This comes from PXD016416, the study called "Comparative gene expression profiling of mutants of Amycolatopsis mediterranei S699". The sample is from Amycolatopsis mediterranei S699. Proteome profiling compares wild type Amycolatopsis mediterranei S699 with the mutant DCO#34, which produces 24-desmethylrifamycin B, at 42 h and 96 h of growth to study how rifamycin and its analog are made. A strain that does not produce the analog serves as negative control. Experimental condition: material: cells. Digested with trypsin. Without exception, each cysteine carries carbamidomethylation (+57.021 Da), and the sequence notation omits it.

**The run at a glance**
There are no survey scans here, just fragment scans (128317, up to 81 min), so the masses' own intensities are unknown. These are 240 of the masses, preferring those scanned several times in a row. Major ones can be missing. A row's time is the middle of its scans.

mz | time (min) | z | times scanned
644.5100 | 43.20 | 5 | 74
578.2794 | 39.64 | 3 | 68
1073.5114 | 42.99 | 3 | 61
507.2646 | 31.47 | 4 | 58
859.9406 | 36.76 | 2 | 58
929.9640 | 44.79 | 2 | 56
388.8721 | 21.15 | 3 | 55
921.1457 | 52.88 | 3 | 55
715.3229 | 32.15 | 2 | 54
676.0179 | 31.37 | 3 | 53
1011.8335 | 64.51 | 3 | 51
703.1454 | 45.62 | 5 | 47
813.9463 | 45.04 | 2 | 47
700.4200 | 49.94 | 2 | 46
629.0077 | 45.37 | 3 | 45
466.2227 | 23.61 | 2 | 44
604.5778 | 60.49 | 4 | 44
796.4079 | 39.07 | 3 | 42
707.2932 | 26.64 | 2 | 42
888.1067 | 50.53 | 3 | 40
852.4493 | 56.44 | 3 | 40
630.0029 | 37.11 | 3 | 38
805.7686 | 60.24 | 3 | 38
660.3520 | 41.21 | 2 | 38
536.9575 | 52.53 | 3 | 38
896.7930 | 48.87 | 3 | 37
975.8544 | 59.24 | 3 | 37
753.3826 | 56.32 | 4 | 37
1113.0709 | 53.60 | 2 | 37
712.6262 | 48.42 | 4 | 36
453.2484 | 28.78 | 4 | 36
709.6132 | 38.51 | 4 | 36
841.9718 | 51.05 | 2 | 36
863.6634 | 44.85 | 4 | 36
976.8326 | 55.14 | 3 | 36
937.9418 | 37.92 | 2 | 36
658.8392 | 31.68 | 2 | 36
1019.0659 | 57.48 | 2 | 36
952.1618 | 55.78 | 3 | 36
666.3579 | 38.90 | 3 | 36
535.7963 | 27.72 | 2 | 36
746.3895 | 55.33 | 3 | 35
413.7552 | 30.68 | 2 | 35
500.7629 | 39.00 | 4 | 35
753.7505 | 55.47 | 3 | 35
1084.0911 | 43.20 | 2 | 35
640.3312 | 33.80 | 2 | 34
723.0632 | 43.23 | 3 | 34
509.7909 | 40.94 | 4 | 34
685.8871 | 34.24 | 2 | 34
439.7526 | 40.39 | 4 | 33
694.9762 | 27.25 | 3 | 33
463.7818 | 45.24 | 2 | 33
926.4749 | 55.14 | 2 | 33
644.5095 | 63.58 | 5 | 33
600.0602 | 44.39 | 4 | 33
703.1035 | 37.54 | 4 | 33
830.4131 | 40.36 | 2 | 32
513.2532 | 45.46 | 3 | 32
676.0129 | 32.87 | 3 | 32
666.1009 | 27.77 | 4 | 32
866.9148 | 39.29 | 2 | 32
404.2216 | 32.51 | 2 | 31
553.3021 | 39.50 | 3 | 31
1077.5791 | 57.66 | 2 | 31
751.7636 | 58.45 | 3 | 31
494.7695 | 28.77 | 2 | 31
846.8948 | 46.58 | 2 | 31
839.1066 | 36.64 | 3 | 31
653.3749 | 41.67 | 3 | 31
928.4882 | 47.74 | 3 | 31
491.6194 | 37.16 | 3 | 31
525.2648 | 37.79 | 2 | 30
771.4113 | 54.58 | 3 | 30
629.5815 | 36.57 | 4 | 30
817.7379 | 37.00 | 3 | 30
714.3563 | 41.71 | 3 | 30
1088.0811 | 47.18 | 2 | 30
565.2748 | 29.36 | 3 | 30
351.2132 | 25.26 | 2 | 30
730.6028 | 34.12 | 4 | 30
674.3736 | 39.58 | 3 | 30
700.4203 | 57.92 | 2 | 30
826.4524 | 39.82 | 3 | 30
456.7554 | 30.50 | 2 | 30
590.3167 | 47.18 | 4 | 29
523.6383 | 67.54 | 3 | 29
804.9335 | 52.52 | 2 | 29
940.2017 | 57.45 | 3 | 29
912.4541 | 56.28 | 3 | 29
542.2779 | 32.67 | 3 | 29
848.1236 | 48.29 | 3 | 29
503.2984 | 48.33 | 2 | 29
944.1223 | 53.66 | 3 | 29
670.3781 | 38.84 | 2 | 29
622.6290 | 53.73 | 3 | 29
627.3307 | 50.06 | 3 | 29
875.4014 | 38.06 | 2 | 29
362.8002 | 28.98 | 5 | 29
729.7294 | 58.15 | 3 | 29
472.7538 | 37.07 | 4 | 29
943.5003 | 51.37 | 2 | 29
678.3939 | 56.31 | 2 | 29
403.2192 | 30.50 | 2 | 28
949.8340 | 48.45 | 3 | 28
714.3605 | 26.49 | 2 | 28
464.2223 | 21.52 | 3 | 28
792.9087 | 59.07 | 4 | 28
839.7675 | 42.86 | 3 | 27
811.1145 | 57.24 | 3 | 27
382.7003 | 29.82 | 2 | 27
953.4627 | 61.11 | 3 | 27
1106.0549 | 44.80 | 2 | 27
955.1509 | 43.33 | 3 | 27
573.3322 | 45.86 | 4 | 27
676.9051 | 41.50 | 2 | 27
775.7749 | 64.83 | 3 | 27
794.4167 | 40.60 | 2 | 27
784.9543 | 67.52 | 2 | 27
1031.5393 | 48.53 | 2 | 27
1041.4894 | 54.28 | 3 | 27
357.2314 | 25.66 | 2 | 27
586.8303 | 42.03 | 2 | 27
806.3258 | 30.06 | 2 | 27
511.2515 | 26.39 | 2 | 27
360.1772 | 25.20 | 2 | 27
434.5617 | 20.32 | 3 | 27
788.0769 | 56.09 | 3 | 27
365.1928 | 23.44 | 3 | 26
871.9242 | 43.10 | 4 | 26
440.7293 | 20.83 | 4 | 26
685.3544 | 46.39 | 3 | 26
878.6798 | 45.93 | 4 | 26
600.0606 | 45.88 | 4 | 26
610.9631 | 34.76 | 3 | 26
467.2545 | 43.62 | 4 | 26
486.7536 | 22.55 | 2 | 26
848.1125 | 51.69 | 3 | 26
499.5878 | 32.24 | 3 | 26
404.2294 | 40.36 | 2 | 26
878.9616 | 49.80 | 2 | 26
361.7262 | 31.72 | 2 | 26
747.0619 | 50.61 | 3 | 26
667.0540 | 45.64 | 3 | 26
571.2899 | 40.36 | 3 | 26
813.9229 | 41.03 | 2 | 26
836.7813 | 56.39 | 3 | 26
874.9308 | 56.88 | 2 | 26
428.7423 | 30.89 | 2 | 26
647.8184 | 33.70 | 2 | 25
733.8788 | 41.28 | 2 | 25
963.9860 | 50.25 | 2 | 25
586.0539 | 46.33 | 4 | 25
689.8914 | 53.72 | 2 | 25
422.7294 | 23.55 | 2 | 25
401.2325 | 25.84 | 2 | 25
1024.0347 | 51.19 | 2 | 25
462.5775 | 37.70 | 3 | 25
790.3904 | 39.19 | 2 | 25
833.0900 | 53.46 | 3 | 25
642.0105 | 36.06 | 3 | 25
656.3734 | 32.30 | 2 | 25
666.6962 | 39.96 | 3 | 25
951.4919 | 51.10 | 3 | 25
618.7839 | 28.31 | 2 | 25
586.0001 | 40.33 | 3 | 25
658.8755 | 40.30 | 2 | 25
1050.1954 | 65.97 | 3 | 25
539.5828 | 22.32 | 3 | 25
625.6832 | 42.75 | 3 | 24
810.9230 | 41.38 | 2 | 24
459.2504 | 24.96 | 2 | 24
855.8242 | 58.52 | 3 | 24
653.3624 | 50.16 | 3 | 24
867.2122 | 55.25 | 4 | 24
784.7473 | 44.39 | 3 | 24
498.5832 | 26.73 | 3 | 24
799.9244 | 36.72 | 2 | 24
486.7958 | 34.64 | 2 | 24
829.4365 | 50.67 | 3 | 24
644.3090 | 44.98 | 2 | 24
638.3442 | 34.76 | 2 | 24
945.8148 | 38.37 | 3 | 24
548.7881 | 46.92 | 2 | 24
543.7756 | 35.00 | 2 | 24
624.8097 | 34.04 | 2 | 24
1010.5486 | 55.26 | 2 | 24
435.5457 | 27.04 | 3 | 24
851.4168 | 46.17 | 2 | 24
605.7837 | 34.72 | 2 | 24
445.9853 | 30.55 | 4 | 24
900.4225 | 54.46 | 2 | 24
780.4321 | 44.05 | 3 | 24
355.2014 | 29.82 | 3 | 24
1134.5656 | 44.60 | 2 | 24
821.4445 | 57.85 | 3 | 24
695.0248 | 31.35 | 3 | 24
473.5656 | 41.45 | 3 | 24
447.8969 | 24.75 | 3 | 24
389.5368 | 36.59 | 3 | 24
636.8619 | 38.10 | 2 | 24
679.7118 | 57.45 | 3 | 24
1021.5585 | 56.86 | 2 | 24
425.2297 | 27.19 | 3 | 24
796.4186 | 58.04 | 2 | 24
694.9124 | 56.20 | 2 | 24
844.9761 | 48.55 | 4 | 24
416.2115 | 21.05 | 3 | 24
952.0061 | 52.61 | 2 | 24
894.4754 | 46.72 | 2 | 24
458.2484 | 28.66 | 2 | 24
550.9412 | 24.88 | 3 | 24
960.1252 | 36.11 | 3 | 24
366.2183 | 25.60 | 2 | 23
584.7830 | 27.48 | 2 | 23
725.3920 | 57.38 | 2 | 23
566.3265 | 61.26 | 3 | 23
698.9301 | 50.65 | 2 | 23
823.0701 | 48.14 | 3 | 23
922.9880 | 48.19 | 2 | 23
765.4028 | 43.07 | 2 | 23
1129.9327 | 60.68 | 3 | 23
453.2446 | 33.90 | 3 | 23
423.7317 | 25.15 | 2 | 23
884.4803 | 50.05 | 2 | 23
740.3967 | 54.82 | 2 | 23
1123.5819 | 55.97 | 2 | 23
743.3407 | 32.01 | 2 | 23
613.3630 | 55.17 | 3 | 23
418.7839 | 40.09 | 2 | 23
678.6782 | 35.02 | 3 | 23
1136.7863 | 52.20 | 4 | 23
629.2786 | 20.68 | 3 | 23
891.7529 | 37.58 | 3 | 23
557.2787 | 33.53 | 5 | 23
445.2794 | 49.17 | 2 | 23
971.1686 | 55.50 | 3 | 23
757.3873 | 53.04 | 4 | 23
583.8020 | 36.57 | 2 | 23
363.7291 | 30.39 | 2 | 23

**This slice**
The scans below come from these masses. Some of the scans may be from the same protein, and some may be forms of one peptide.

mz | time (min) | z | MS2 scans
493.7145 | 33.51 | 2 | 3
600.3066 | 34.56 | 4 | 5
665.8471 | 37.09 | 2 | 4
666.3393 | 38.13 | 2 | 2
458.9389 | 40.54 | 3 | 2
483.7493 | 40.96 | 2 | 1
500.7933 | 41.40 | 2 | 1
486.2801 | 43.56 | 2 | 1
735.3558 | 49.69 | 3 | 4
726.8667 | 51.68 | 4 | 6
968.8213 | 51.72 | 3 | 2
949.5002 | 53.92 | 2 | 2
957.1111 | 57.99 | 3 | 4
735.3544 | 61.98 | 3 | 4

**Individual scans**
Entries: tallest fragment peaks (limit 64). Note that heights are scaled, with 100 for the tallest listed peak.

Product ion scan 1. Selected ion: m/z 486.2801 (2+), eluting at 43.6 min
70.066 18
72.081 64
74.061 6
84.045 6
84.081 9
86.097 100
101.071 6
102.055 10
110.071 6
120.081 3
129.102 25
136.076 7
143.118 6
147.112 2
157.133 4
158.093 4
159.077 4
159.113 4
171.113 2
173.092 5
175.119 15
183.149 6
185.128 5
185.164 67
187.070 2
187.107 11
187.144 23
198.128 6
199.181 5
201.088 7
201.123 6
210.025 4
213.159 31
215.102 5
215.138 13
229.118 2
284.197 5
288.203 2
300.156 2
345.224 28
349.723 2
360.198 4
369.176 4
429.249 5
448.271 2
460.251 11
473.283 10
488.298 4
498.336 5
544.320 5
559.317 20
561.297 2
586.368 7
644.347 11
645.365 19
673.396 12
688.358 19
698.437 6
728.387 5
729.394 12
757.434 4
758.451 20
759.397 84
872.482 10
Matches:
1. VLAEVDGLR [high]
From: LysR family transcriptional regulator (RAM_21185, A0A9R0NXZ5)
Assignments:
imm L/I	86.10
y7	759.40
a2	185.16
imm V	72.08
b2	213.16
y3	345.22
y5	559.32
y6	688.36
y1	175.12
y4	460.25
internal VD-CO	187.11
y8	872.48
imm E	102.06
internal AE	201.09
imm E-H2O	84.05
internal GL-CO	143.12
internal EV-CO	201.12
internal LA	185.13
b3	284.20
internal AE-CO	173.09
internal VD	215.10
y1-NH3	158.09
internal LA-CO	157.13
internal AEV	300.16
internal GL	171.11
y2	288.20
internal EV	229.12

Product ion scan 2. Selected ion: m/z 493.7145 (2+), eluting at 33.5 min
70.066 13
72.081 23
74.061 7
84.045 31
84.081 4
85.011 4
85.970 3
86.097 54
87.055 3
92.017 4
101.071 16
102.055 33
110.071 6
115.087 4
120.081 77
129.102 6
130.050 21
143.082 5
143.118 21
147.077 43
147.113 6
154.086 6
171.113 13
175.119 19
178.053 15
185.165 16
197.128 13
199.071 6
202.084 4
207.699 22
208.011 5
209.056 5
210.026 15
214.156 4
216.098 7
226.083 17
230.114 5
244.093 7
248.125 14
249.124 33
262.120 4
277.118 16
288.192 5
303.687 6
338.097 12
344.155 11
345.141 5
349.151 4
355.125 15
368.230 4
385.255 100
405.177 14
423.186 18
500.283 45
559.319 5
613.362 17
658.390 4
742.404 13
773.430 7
Matches: no confident match

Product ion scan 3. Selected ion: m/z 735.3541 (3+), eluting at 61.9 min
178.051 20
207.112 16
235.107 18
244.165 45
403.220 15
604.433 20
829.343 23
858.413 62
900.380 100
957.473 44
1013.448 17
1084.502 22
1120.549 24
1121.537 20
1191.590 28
Matches:
1. SHIGGDDFAIAYVDEIEQPK [fairly high]
From: NAD-dependent epimerase/dehydratase (RAM_42305, A0A9R0P5X8)
Assignments:
b9	900.38
y7	858.41
y2	244.17
y10	1191.59
y9	1120.55
b8	829.34
b11	1084.50
internal AY	235.11
internal AY-CO	207.11

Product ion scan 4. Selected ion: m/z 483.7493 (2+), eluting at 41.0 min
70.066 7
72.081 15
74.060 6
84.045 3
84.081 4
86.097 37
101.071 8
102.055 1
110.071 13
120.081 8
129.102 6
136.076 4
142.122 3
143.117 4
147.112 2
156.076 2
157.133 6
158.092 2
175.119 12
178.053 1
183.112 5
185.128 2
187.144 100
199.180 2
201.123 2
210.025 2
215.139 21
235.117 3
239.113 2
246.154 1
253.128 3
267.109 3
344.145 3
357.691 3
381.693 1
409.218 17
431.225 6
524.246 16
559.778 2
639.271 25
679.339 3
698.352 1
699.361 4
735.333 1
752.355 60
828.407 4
Matches:
1. TIIDDYAR [high]
From: Succinate dehydrogenase hydrophobic membrane anchor protein (RAM_04345, A0A9R0NRP8)
Assignments:
a2	187.14
y6	752.36
imm L/I	86.10
y5	639.27
b2	215.14
y3	409.22
y4	524.25
y1	175.12
a1	74.06
imm Y	136.08
internal IDD	344.15
y1-NH3	158.09
y2	246.15
y6-NH3	735.33

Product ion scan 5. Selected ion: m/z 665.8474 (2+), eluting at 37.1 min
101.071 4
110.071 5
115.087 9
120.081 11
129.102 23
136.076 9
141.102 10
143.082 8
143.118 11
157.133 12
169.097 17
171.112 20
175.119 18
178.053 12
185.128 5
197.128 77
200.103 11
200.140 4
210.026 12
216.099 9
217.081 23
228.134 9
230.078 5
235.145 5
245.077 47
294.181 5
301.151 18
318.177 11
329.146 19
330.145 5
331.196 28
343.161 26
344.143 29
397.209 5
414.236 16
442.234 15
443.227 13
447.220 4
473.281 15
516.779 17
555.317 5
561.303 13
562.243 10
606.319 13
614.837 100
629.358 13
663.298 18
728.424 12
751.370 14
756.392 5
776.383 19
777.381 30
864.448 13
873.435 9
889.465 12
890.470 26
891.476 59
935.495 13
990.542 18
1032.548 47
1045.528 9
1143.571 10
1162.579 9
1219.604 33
Matches:
1. IGGDVLLTDENGK [high]
From: NAD-dependent epimerase/dehydratase (RAM_42305, A0A9R0P5X8)
Assignments:
b4	343.16
y1-H2O	129.10
b2	171.11
y7	776.38
y3-NH3	301.15
y6	663.30
a5	414.24
b5	442.23
y8	889.47
y3	318.18
a2	143.12
y5	562.24
y11-NH3	1143.57
b3	228.13
b6	555.32
a3	200.14
y4	447.22

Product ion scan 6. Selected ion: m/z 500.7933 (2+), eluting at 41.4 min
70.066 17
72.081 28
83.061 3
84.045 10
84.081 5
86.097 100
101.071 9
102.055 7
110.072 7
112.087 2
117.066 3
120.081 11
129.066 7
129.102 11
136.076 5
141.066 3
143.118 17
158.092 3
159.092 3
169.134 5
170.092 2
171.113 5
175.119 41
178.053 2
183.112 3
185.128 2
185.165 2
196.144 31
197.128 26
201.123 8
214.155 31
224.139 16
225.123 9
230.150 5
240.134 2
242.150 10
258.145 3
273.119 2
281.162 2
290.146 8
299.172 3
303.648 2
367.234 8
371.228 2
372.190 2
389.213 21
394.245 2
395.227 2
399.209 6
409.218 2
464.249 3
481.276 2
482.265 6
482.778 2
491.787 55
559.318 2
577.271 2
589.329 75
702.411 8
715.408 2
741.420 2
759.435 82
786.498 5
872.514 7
Matches:
1. QLGLSLVDR [high]
From: LysR family transcriptional regulator (RAM_21185, A0A9R0NXZ5)
Assignments:
imm L/I	86.10
y7	759.44
y5	589.33
prec-H2O 2+	491.79
y1	175.12
a2	214.16
imm V	72.08
y3	389.21
internal LG-CO	143.12
b2-H2O	224.14
imm Q-NH3	84.05
b2	242.15
a1	101.07
b2-NH3	225.12
y2	290.15
internal LS	201.12
y6	702.41
y8	872.51
b5-NH3	482.27
internal LG	171.11
y1-NH3	158.09
internal GLS	258.15
b3	299.17
internal LS-H2O	183.11
b4-NH3	395.23
y3-NH3	372.19
y2-NH3	273.12
b3-H2O	281.16
internal GLS-H2O	240.13
internal LGLS	371.23
b5-H2O	481.28
b4-H2O	394.25
y7-H2O	741.42
imm R-NH3	112.09

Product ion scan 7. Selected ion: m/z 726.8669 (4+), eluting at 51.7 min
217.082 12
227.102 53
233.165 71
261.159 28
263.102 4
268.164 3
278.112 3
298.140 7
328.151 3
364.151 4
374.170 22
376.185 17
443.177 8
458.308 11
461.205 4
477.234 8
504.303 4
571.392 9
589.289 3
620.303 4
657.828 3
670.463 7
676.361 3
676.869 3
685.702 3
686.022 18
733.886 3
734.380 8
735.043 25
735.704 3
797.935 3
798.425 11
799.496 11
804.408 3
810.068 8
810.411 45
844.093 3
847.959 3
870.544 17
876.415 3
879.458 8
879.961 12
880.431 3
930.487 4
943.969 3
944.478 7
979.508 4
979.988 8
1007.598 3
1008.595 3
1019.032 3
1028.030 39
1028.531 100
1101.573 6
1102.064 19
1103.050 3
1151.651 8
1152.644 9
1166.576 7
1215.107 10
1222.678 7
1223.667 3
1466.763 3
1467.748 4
Matches:
1. LFDTPEFPAEYKDEAGSHAEVLGLLR [high]
From: NAD-dependent epimerase/dehydratase (RAM_42305, A0A9R0P5X8)
Assignments:
a2	233.17
y19 2+	1028.03
b2	261.16
internal PEF	374.17
b3	376.19
y8	870.54
y16 2+ isotope	879.96
y7	799.50
y4	458.31
y11 isotope	1152.64
y5	571.39
y11	1151.65
y22 3+	810.07
b4	477.23
internal DTPE	443.18
y16 2+	879.46
internal PAE	298.14
y12	1222.68
y6	670.46
y20 2+	1101.57
internal FDT	364.15
y9 2+	504.30
y18 2+	979.51
internal FDTP	461.21
y14 2+	733.89
y15 2+	797.94
y13 2+ isotope	676.87
y17 2+	943.97
y14	1466.76
y9 isotope	1008.60
internal TPE	328.15
y19-H2O 2+	1019.03
y9	1007.60
y13 2+	676.36

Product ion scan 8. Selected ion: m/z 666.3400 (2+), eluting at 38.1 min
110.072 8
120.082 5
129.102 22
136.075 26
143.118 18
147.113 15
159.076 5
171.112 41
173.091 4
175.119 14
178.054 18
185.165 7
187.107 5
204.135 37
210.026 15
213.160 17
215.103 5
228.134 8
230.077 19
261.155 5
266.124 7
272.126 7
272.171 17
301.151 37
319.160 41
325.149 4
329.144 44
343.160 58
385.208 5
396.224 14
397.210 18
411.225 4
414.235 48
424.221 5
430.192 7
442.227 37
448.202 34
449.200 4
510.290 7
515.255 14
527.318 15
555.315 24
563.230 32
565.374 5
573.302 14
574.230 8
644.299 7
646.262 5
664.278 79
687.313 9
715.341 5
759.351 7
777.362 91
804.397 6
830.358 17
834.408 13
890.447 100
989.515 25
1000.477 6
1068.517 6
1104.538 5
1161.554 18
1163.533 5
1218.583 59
Compared with scan 5, this peptide measures about 0.99 Da heavier. The peaks in common include that scan's b2, b3, b4, b5 and b6. Shifted by that mass: that scan's y3 to 319.16, y4 to 448.20, y5 to 563.23, y6 to 664.28, y7 to 777.36.
Matches:
1. IGGDVLLTDEN[Deamidated]GK [high]
From: NAD-dependent epimerase/dehydratase (RAM_42305, A0A9R0P5X8)
Assignments:
y8	890.45
y7	777.36
y6	664.28
y12	1218.58
b4	343.16
a5	414.24
internal GGDV	329.14
y3	319.16
b2	171.11
y2	204.14
b5	442.23
y3-H2O	301.15
y4	448.20
y5	563.23
y9	989.52
b6	555.32
y1-H2O	129.10
internal GGD	230.08
y11	1161.55
a2	143.12
internal VL	213.16
a6	527.32
y1	147.11
b3	228.13
internal VL-CO	185.17
internal GDV	272.13
y7-H2O	759.35
y4-H2O	430.19
y10	1104.54
y2-NH3	187.11
b5-H2O	424.22
internal GDVL	385.21
y6-H2O	646.26
internal DV	215.10
b4-H2O	325.15

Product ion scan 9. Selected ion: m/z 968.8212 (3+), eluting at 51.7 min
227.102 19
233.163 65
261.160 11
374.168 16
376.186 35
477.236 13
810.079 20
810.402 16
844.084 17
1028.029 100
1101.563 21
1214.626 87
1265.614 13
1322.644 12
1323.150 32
Same neutral mass as scan 7, in a different charge state and at about the same time. Recurring here: that scan's b2, b3, b4, y19 2+ and y20 2+.
Matches:
1. LFDTPEFPAEYKDEAGSHAEVLGLLR [low]
From: NAD-dependent epimerase/dehydratase (RAM_42305, A0A9R0P5X8), if the peptide is right
Assignments:
y19 2+	1028.03
a2	233.16
b3	376.19
y24 2+ isotope	1323.15
y20 2+	1101.56
internal PE	227.10
b4	477.24
y24 2+	1322.64
b2	261.16

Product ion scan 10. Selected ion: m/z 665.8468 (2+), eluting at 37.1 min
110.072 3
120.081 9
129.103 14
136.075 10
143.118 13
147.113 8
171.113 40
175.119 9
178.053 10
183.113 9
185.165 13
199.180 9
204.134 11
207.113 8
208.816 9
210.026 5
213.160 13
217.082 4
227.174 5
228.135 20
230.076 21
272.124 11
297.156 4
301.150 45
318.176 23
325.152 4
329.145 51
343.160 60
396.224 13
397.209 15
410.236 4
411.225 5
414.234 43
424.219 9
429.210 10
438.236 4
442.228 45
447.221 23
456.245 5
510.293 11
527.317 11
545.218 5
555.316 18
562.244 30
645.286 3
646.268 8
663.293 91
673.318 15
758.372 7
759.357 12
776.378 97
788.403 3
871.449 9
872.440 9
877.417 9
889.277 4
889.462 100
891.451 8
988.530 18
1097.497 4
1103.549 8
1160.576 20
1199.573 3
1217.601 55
The same precursor as scan 5 and at about the same time. Shared peaks include scan 5's b5, b6, y3, y4, y5, y6, y7 and y8.
Matches:
1. IGGDVLLTDENGK [high]
From: NAD-dependent epimerase/dehydratase (RAM_42305, A0A9R0P5X8)
Assignments:
y8	889.46
y7	776.38
y6	663.29
b4	343.16
y12	1217.60
internal GGDV	329.15
b5	442.23
y3-NH3	301.15
a5	414.23
b2	171.11
y5	562.24
y3	318.18
y4	447.22
internal GGD	230.08
b3	228.14
y11	1160.58
y9	988.53
b6	555.32
y1-H2O	129.10
internal VL	213.16
a2	143.12
internal VL-CO	185.17
y7-NH3	759.36
a6	527.32
y2	204.13
internal GDV	272.12
y4-H2O	429.21
y8-NH3	872.44
y8-H2O	871.45
b5-H2O	424.22
internal LL-CO	199.18
y1	147.11
y10	1103.55
y6-NH3	646.27
y7-H2O	758.37
y5-NH3	545.22
internal LL	227.17
b4-H2O	325.15
internal TD	217.08
y6-H2O	645.29

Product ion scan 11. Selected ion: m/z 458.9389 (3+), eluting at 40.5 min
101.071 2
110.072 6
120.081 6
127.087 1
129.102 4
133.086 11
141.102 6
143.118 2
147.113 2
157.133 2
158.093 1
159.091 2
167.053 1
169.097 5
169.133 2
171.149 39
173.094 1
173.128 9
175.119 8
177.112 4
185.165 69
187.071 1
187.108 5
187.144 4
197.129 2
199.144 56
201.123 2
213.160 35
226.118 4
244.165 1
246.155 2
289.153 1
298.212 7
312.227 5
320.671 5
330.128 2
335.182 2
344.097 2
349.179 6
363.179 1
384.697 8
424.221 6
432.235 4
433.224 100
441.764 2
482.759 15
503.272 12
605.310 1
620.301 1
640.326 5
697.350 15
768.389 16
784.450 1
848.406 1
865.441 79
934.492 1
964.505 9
Matches:
1. LVVVVPAGHAWAR [high]
From: LysR family transcriptional regulator (RAM_21185, A0A9R0NXZ5)
Assignments:
y8 2+	433.22
y8	865.44
a2	185.17
internal VV	199.14
internal VV-CO	171.15
b2	213.16
y7	768.39
y6	697.35
y9 2+	482.76
y4	503.27
y9	964.51
y7 2+	384.70
y1	175.12
internal VVV	298.21
imm H	110.07
y6 2+	349.18
internal PA-CO	141.10
y5	640.33
internal PA	169.10
y5 2+	320.67
b3	312.23
y3	432.24
internal PAG	226.12
internal VP	197.13
y2	246.16
imm W	159.09
internal VP-CO	169.13
internal PAGH	363.18
y1-NH3	158.09

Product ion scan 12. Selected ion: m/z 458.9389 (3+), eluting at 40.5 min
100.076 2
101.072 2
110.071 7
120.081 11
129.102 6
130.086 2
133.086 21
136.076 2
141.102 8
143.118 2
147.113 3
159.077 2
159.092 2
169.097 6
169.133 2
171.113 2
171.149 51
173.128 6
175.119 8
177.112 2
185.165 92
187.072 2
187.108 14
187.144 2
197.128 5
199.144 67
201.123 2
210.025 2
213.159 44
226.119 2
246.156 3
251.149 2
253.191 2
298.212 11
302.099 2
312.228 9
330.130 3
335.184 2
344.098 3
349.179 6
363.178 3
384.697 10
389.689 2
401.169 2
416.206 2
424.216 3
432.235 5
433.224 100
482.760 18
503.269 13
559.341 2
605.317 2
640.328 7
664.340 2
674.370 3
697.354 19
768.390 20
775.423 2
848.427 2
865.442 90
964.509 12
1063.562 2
The same precursor as scan 11 and at about the same time. The peaks in common include scan 11's y6, y6 2+, y7, y7 2+, y8, y8 2+, y9 and y9 2+.
Matches:
1. LVVVVPAGHAWAR [high]
From: LysR family transcriptional regulator (RAM_21185, A0A9R0NXZ5)
Assignments:
y8 2+	433.22
a2	185.17
y8	865.44
internal VV	199.14
internal VV-CO	171.15
b2	213.16
y7	768.39
y6	697.35
y9 2+	482.76
y4	503.27
y9	964.51
internal VVV	298.21
y7 2+	384.70
b3	312.23
internal PA-CO	141.10
y1	175.12
imm H	110.07
y5	640.33
internal PA	169.10
y6 2+	349.18
y3	432.24
internal VP	197.13
internal PAGH	363.18
y2	246.16
internal PAG	226.12
internal VP-CO	169.13
imm W	159.09

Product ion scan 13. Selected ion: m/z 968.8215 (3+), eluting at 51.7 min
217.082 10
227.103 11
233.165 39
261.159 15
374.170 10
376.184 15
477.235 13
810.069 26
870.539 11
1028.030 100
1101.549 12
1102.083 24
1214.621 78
The same neutral mass as scan 7, at another charge and at about the same time. Recurring here: scan 7's b2, b3, b4, y8, y19 2+ and y20 2+.
Matches:
1. LFDTPEFPAEYKDEAGSHAEVLGLLR [low]
From: NAD-dependent epimerase/dehydratase (RAM_42305, A0A9R0P5X8), if the peptide is right
Assignments:
y19 2+	1028.03
y22 2+	1214.62
a2	233.17
b2	261.16
b3	376.18
b4	477.24
y20 2+	1101.55
internal PE	227.10
y8	870.54
internal DT	217.08
internal PEF	374.17

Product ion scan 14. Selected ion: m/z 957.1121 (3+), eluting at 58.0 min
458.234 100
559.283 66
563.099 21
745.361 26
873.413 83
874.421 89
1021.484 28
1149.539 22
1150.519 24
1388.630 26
Matches:
1. EQPESLDWFYVSPAAEFGAWTPGER [low]
From: NAD-dependent epimerase/dehydratase (RAM_42305, A0A9R0P5X8), if the peptide is right
Assignments:
y4	458.23
y8 isotope	874.42
y8	873.41
y5	559.28
y6	745.36
y10	1149.54

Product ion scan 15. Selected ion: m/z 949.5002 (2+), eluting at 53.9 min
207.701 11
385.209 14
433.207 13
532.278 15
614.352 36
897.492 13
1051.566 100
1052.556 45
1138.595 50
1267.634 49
Matches:
1. VDLGFVESPGPWPGLATR [fairly high]
From: LysR family transcriptional regulator (RAM_21185, A0A9R0NXZ5)
Assignments:
y10	1051.57
y11	1138.60
y12	1267.63
y6	614.35
b5	532.28
b4	385.21
internal DLGF	433.21
y8	897.49

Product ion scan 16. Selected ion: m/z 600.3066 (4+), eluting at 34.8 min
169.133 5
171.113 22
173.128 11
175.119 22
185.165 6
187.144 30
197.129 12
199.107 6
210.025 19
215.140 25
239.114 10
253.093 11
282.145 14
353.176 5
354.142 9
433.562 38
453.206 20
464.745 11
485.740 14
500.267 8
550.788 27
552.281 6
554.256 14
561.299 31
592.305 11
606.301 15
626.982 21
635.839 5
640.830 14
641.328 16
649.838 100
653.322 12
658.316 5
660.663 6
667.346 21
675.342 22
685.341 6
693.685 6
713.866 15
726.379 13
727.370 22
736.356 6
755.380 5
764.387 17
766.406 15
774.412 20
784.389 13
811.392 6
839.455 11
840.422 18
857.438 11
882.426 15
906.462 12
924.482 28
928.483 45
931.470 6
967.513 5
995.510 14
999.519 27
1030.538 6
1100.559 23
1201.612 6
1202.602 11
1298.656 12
Matches: unknown

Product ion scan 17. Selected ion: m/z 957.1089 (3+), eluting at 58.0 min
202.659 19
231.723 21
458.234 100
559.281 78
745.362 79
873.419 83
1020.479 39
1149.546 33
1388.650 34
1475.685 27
Matches:
1. EQPESLDWFYVSPAAEFGAWTPGER [fairly high]
From: NAD-dependent epimerase/dehydratase (RAM_42305, A0A9R0P5X8)
Assignments:
y4	458.23
y8	873.42
y6	745.36
y5	559.28
y9	1020.48
y13	1388.65
y14	1475.69

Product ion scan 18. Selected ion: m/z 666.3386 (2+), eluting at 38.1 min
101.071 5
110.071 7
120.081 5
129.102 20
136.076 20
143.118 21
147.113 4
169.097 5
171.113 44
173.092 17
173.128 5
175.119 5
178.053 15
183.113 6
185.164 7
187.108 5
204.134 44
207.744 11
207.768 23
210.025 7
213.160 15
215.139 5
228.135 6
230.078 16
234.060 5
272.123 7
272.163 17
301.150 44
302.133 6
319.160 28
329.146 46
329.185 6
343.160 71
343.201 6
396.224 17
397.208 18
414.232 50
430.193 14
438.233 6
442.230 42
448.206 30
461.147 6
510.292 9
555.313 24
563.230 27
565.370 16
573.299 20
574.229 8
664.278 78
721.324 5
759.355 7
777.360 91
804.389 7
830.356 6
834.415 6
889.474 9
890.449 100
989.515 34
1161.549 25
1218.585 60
The same precursor as scan 8 and at about the same time. The peaks in common include scan 8's y3, y4, y5, y6, y7, y8, y9 and y12.
Matches:
1. IGGDVLLTDEN[Deamidated]GK [high]
From: NAD-dependent epimerase/dehydratase (RAM_42305, A0A9R0P5X8)
Assignments:
y8	890.45
y7	777.36
y6	664.28
b4	343.16
y12	1218.59
a5	414.23
internal GGDV	329.15
b2	171.11
y2	204.13
y3-H2O	301.15
b5	442.23
y9	989.52
y4	448.21
y3	319.16
y5	563.23
b6	555.31
a2	143.12
y1-H2O	129.10
internal GGD	230.08
internal VL	213.16
y4-H2O	430.19
y7-H2O	759.36
internal GDV	272.12
internal VL-CO	185.16
b3	228.14
y3-NH3	302.13
y2-NH3	187.11
internal LT	215.14
y1	147.11

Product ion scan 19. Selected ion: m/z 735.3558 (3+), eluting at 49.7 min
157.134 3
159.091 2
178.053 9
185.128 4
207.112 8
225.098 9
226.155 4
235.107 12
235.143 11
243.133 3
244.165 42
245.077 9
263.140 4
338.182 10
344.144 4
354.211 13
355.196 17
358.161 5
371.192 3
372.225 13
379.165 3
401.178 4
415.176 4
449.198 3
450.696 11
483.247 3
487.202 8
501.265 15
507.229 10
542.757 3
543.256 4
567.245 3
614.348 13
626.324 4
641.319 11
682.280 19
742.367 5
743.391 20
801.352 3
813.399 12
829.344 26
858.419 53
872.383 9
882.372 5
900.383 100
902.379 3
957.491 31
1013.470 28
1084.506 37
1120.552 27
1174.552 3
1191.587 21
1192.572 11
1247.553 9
The same precursor as scan 3, but 12 min earlier. Shared peaks include scan 3's b8, b9, b11, y2, y7, y9 and y10.
Matches:
1. SHIGGDDFAIAYVDEIEQPK [high]
From: NAD-dependent epimerase/dehydratase (RAM_42305, A0A9R0P5X8)
Assignments:
b9	900.38
y7	858.42
y2	244.17
b11	1084.51
y8	957.49
b10	1013.47
y9	1120.55
b8	829.34
y10	1191.59
y6	743.39
b7	682.28
y3-NH3	355.20
y4	501.27
y3-H2O	354.21
y5	614.35
y3	372.23
internal AY	235.11
internal YV-CO	235.14
b9 2+	450.70
b3	338.18
b10 2+	507.23
internal DE	245.08
b2	225.10
a9	872.38
b12	1247.55
internal DEIE	487.20
internal AY-CO	207.11
b9-H2O	882.37
internal DEI	358.16
internal YV	263.14
y2-H2O	226.16
internal VDE	344.14
b11 2+ isotope	543.26
internal AI	185.13
b8 2+	415.18
internal AI-CO	157.13
b11 2+	542.76
internal IEQ	371.19
y10-NH3	1174.55
internal EI	243.13
a8	801.35
b6	567.25

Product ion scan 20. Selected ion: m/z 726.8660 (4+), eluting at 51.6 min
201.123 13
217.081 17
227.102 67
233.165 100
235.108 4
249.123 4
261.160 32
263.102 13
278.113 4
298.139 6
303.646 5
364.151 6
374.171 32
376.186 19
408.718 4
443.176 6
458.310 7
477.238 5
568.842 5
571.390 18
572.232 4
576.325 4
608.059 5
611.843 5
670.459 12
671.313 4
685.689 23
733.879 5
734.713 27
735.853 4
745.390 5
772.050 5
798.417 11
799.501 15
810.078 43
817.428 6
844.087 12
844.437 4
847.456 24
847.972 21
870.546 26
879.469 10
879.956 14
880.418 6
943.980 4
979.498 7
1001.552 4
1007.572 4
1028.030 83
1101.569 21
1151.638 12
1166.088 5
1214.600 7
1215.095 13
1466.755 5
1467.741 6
Same precursor as scan 7 and at about the same time. Shared peaks include that scan's y14, y14 2+, y16 2+, y17 2+, y18 2+, y19 2+, y20 2+ and y22 3+.
Matches:
1. LFDTPEFPAEYKDEAGSHAEVLGLLR [high]
From: NAD-dependent epimerase/dehydratase (RAM_42305, A0A9R0P5X8)
Assignments:
a2	233.17
y19 2+	1028.03
internal PE	227.10
y22 3+	810.08
internal PEF	374.17
b2	261.16
y20 3+	734.71
y8	870.55
y19 3+	685.69
y20 2+	1101.57
b3	376.19
y5	571.39
internal DT	217.08
y7	799.50
internal FD	263.10
y22 2+ isotope	1215.10
y11	1151.64
y6	670.46
y16 2+	879.47
y18 2+	979.50
y4	458.31
y22 2+	1214.60
internal DTPE	443.18
internal PAE	298.14
internal FDT	364.15
y12 2+	611.84
y14	1466.76
b4	477.24
y21 2+	1166.09
y14 2+	733.88
y17 2+	943.98
internal FD-CO	235.11
y11 2+	576.33

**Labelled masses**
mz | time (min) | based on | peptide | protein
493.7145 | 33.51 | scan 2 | unknown | -
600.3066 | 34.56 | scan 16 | unknown | -
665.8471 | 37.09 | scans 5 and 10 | IGGDVLLTDENGK | NAD-dependent epimerase/dehydratase (A0A9R0P5X8)
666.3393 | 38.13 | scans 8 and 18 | IGGDVLLTDEN[Deamidated]GK | NAD-dependent epimerase/dehydratase (A0A9R0P5X8)
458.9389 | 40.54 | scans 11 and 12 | LVVVVPAGHAWAR | LysR family transcriptional regulator (A0A9R0NXZ5)
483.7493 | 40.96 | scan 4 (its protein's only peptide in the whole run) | TIIDDYAR | Succinate dehydrogenase hydrophobic membrane anchor protein (A0A9R0NRP8) (rests on one peptide)
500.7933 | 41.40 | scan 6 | QLGLSLVDR | LysR family transcriptional regulator (A0A9R0NXZ5)
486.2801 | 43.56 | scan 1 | VLAEVDGLR | LysR family transcriptional regulator (A0A9R0NXZ5)
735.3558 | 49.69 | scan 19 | SHIGGDDFAIAYVDEIEQPK | NAD-dependent epimerase/dehydratase (A0A9R0P5X8)
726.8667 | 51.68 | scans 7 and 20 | LFDTPEFPAEYKDEAGSHAEVLGLLR | NAD-dependent epimerase/dehydratase (A0A9R0P5X8)
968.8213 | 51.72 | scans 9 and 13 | LFDTPEFPAEYKDEAGSHAEVLGLLR (uncertain) | NAD-dependent epimerase/dehydratase (A0A9R0P5X8), if the peptide is right
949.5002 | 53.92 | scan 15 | VDLGFVESPGPWPGLATR | LysR family transcriptional regulator (A0A9R0NXZ5)
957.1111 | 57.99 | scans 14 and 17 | EQPESLDWFYVSPAAEFGAWTPGER | NAD-dependent epimerase/dehydratase (A0A9R0P5X8)
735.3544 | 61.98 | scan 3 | SHIGGDDFAIAYVDEIEQPK | NAD-dependent epimerase/dehydratase (A0A9R0P5X8)

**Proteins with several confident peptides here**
- Scans 1, 6, 11, 12 and 15: 4 peptides of LysR family transcriptional regulator (RAM_21185, A0A9R0NXZ5). These scans cover residues 45-53, 74-82, 144-161 and 168-180 of its 299 residues.
- Scans 3, 5, 7, 8, 10, 17, 18, 19 and 20: 4 peptides of NAD-dependent epimerase/dehydratase (RAM_42305, A0A9R0P5X8). These scans cover residues 115-165 and 171-203 of its 213 residues. Scans 9, 13 and 14 may belong here too.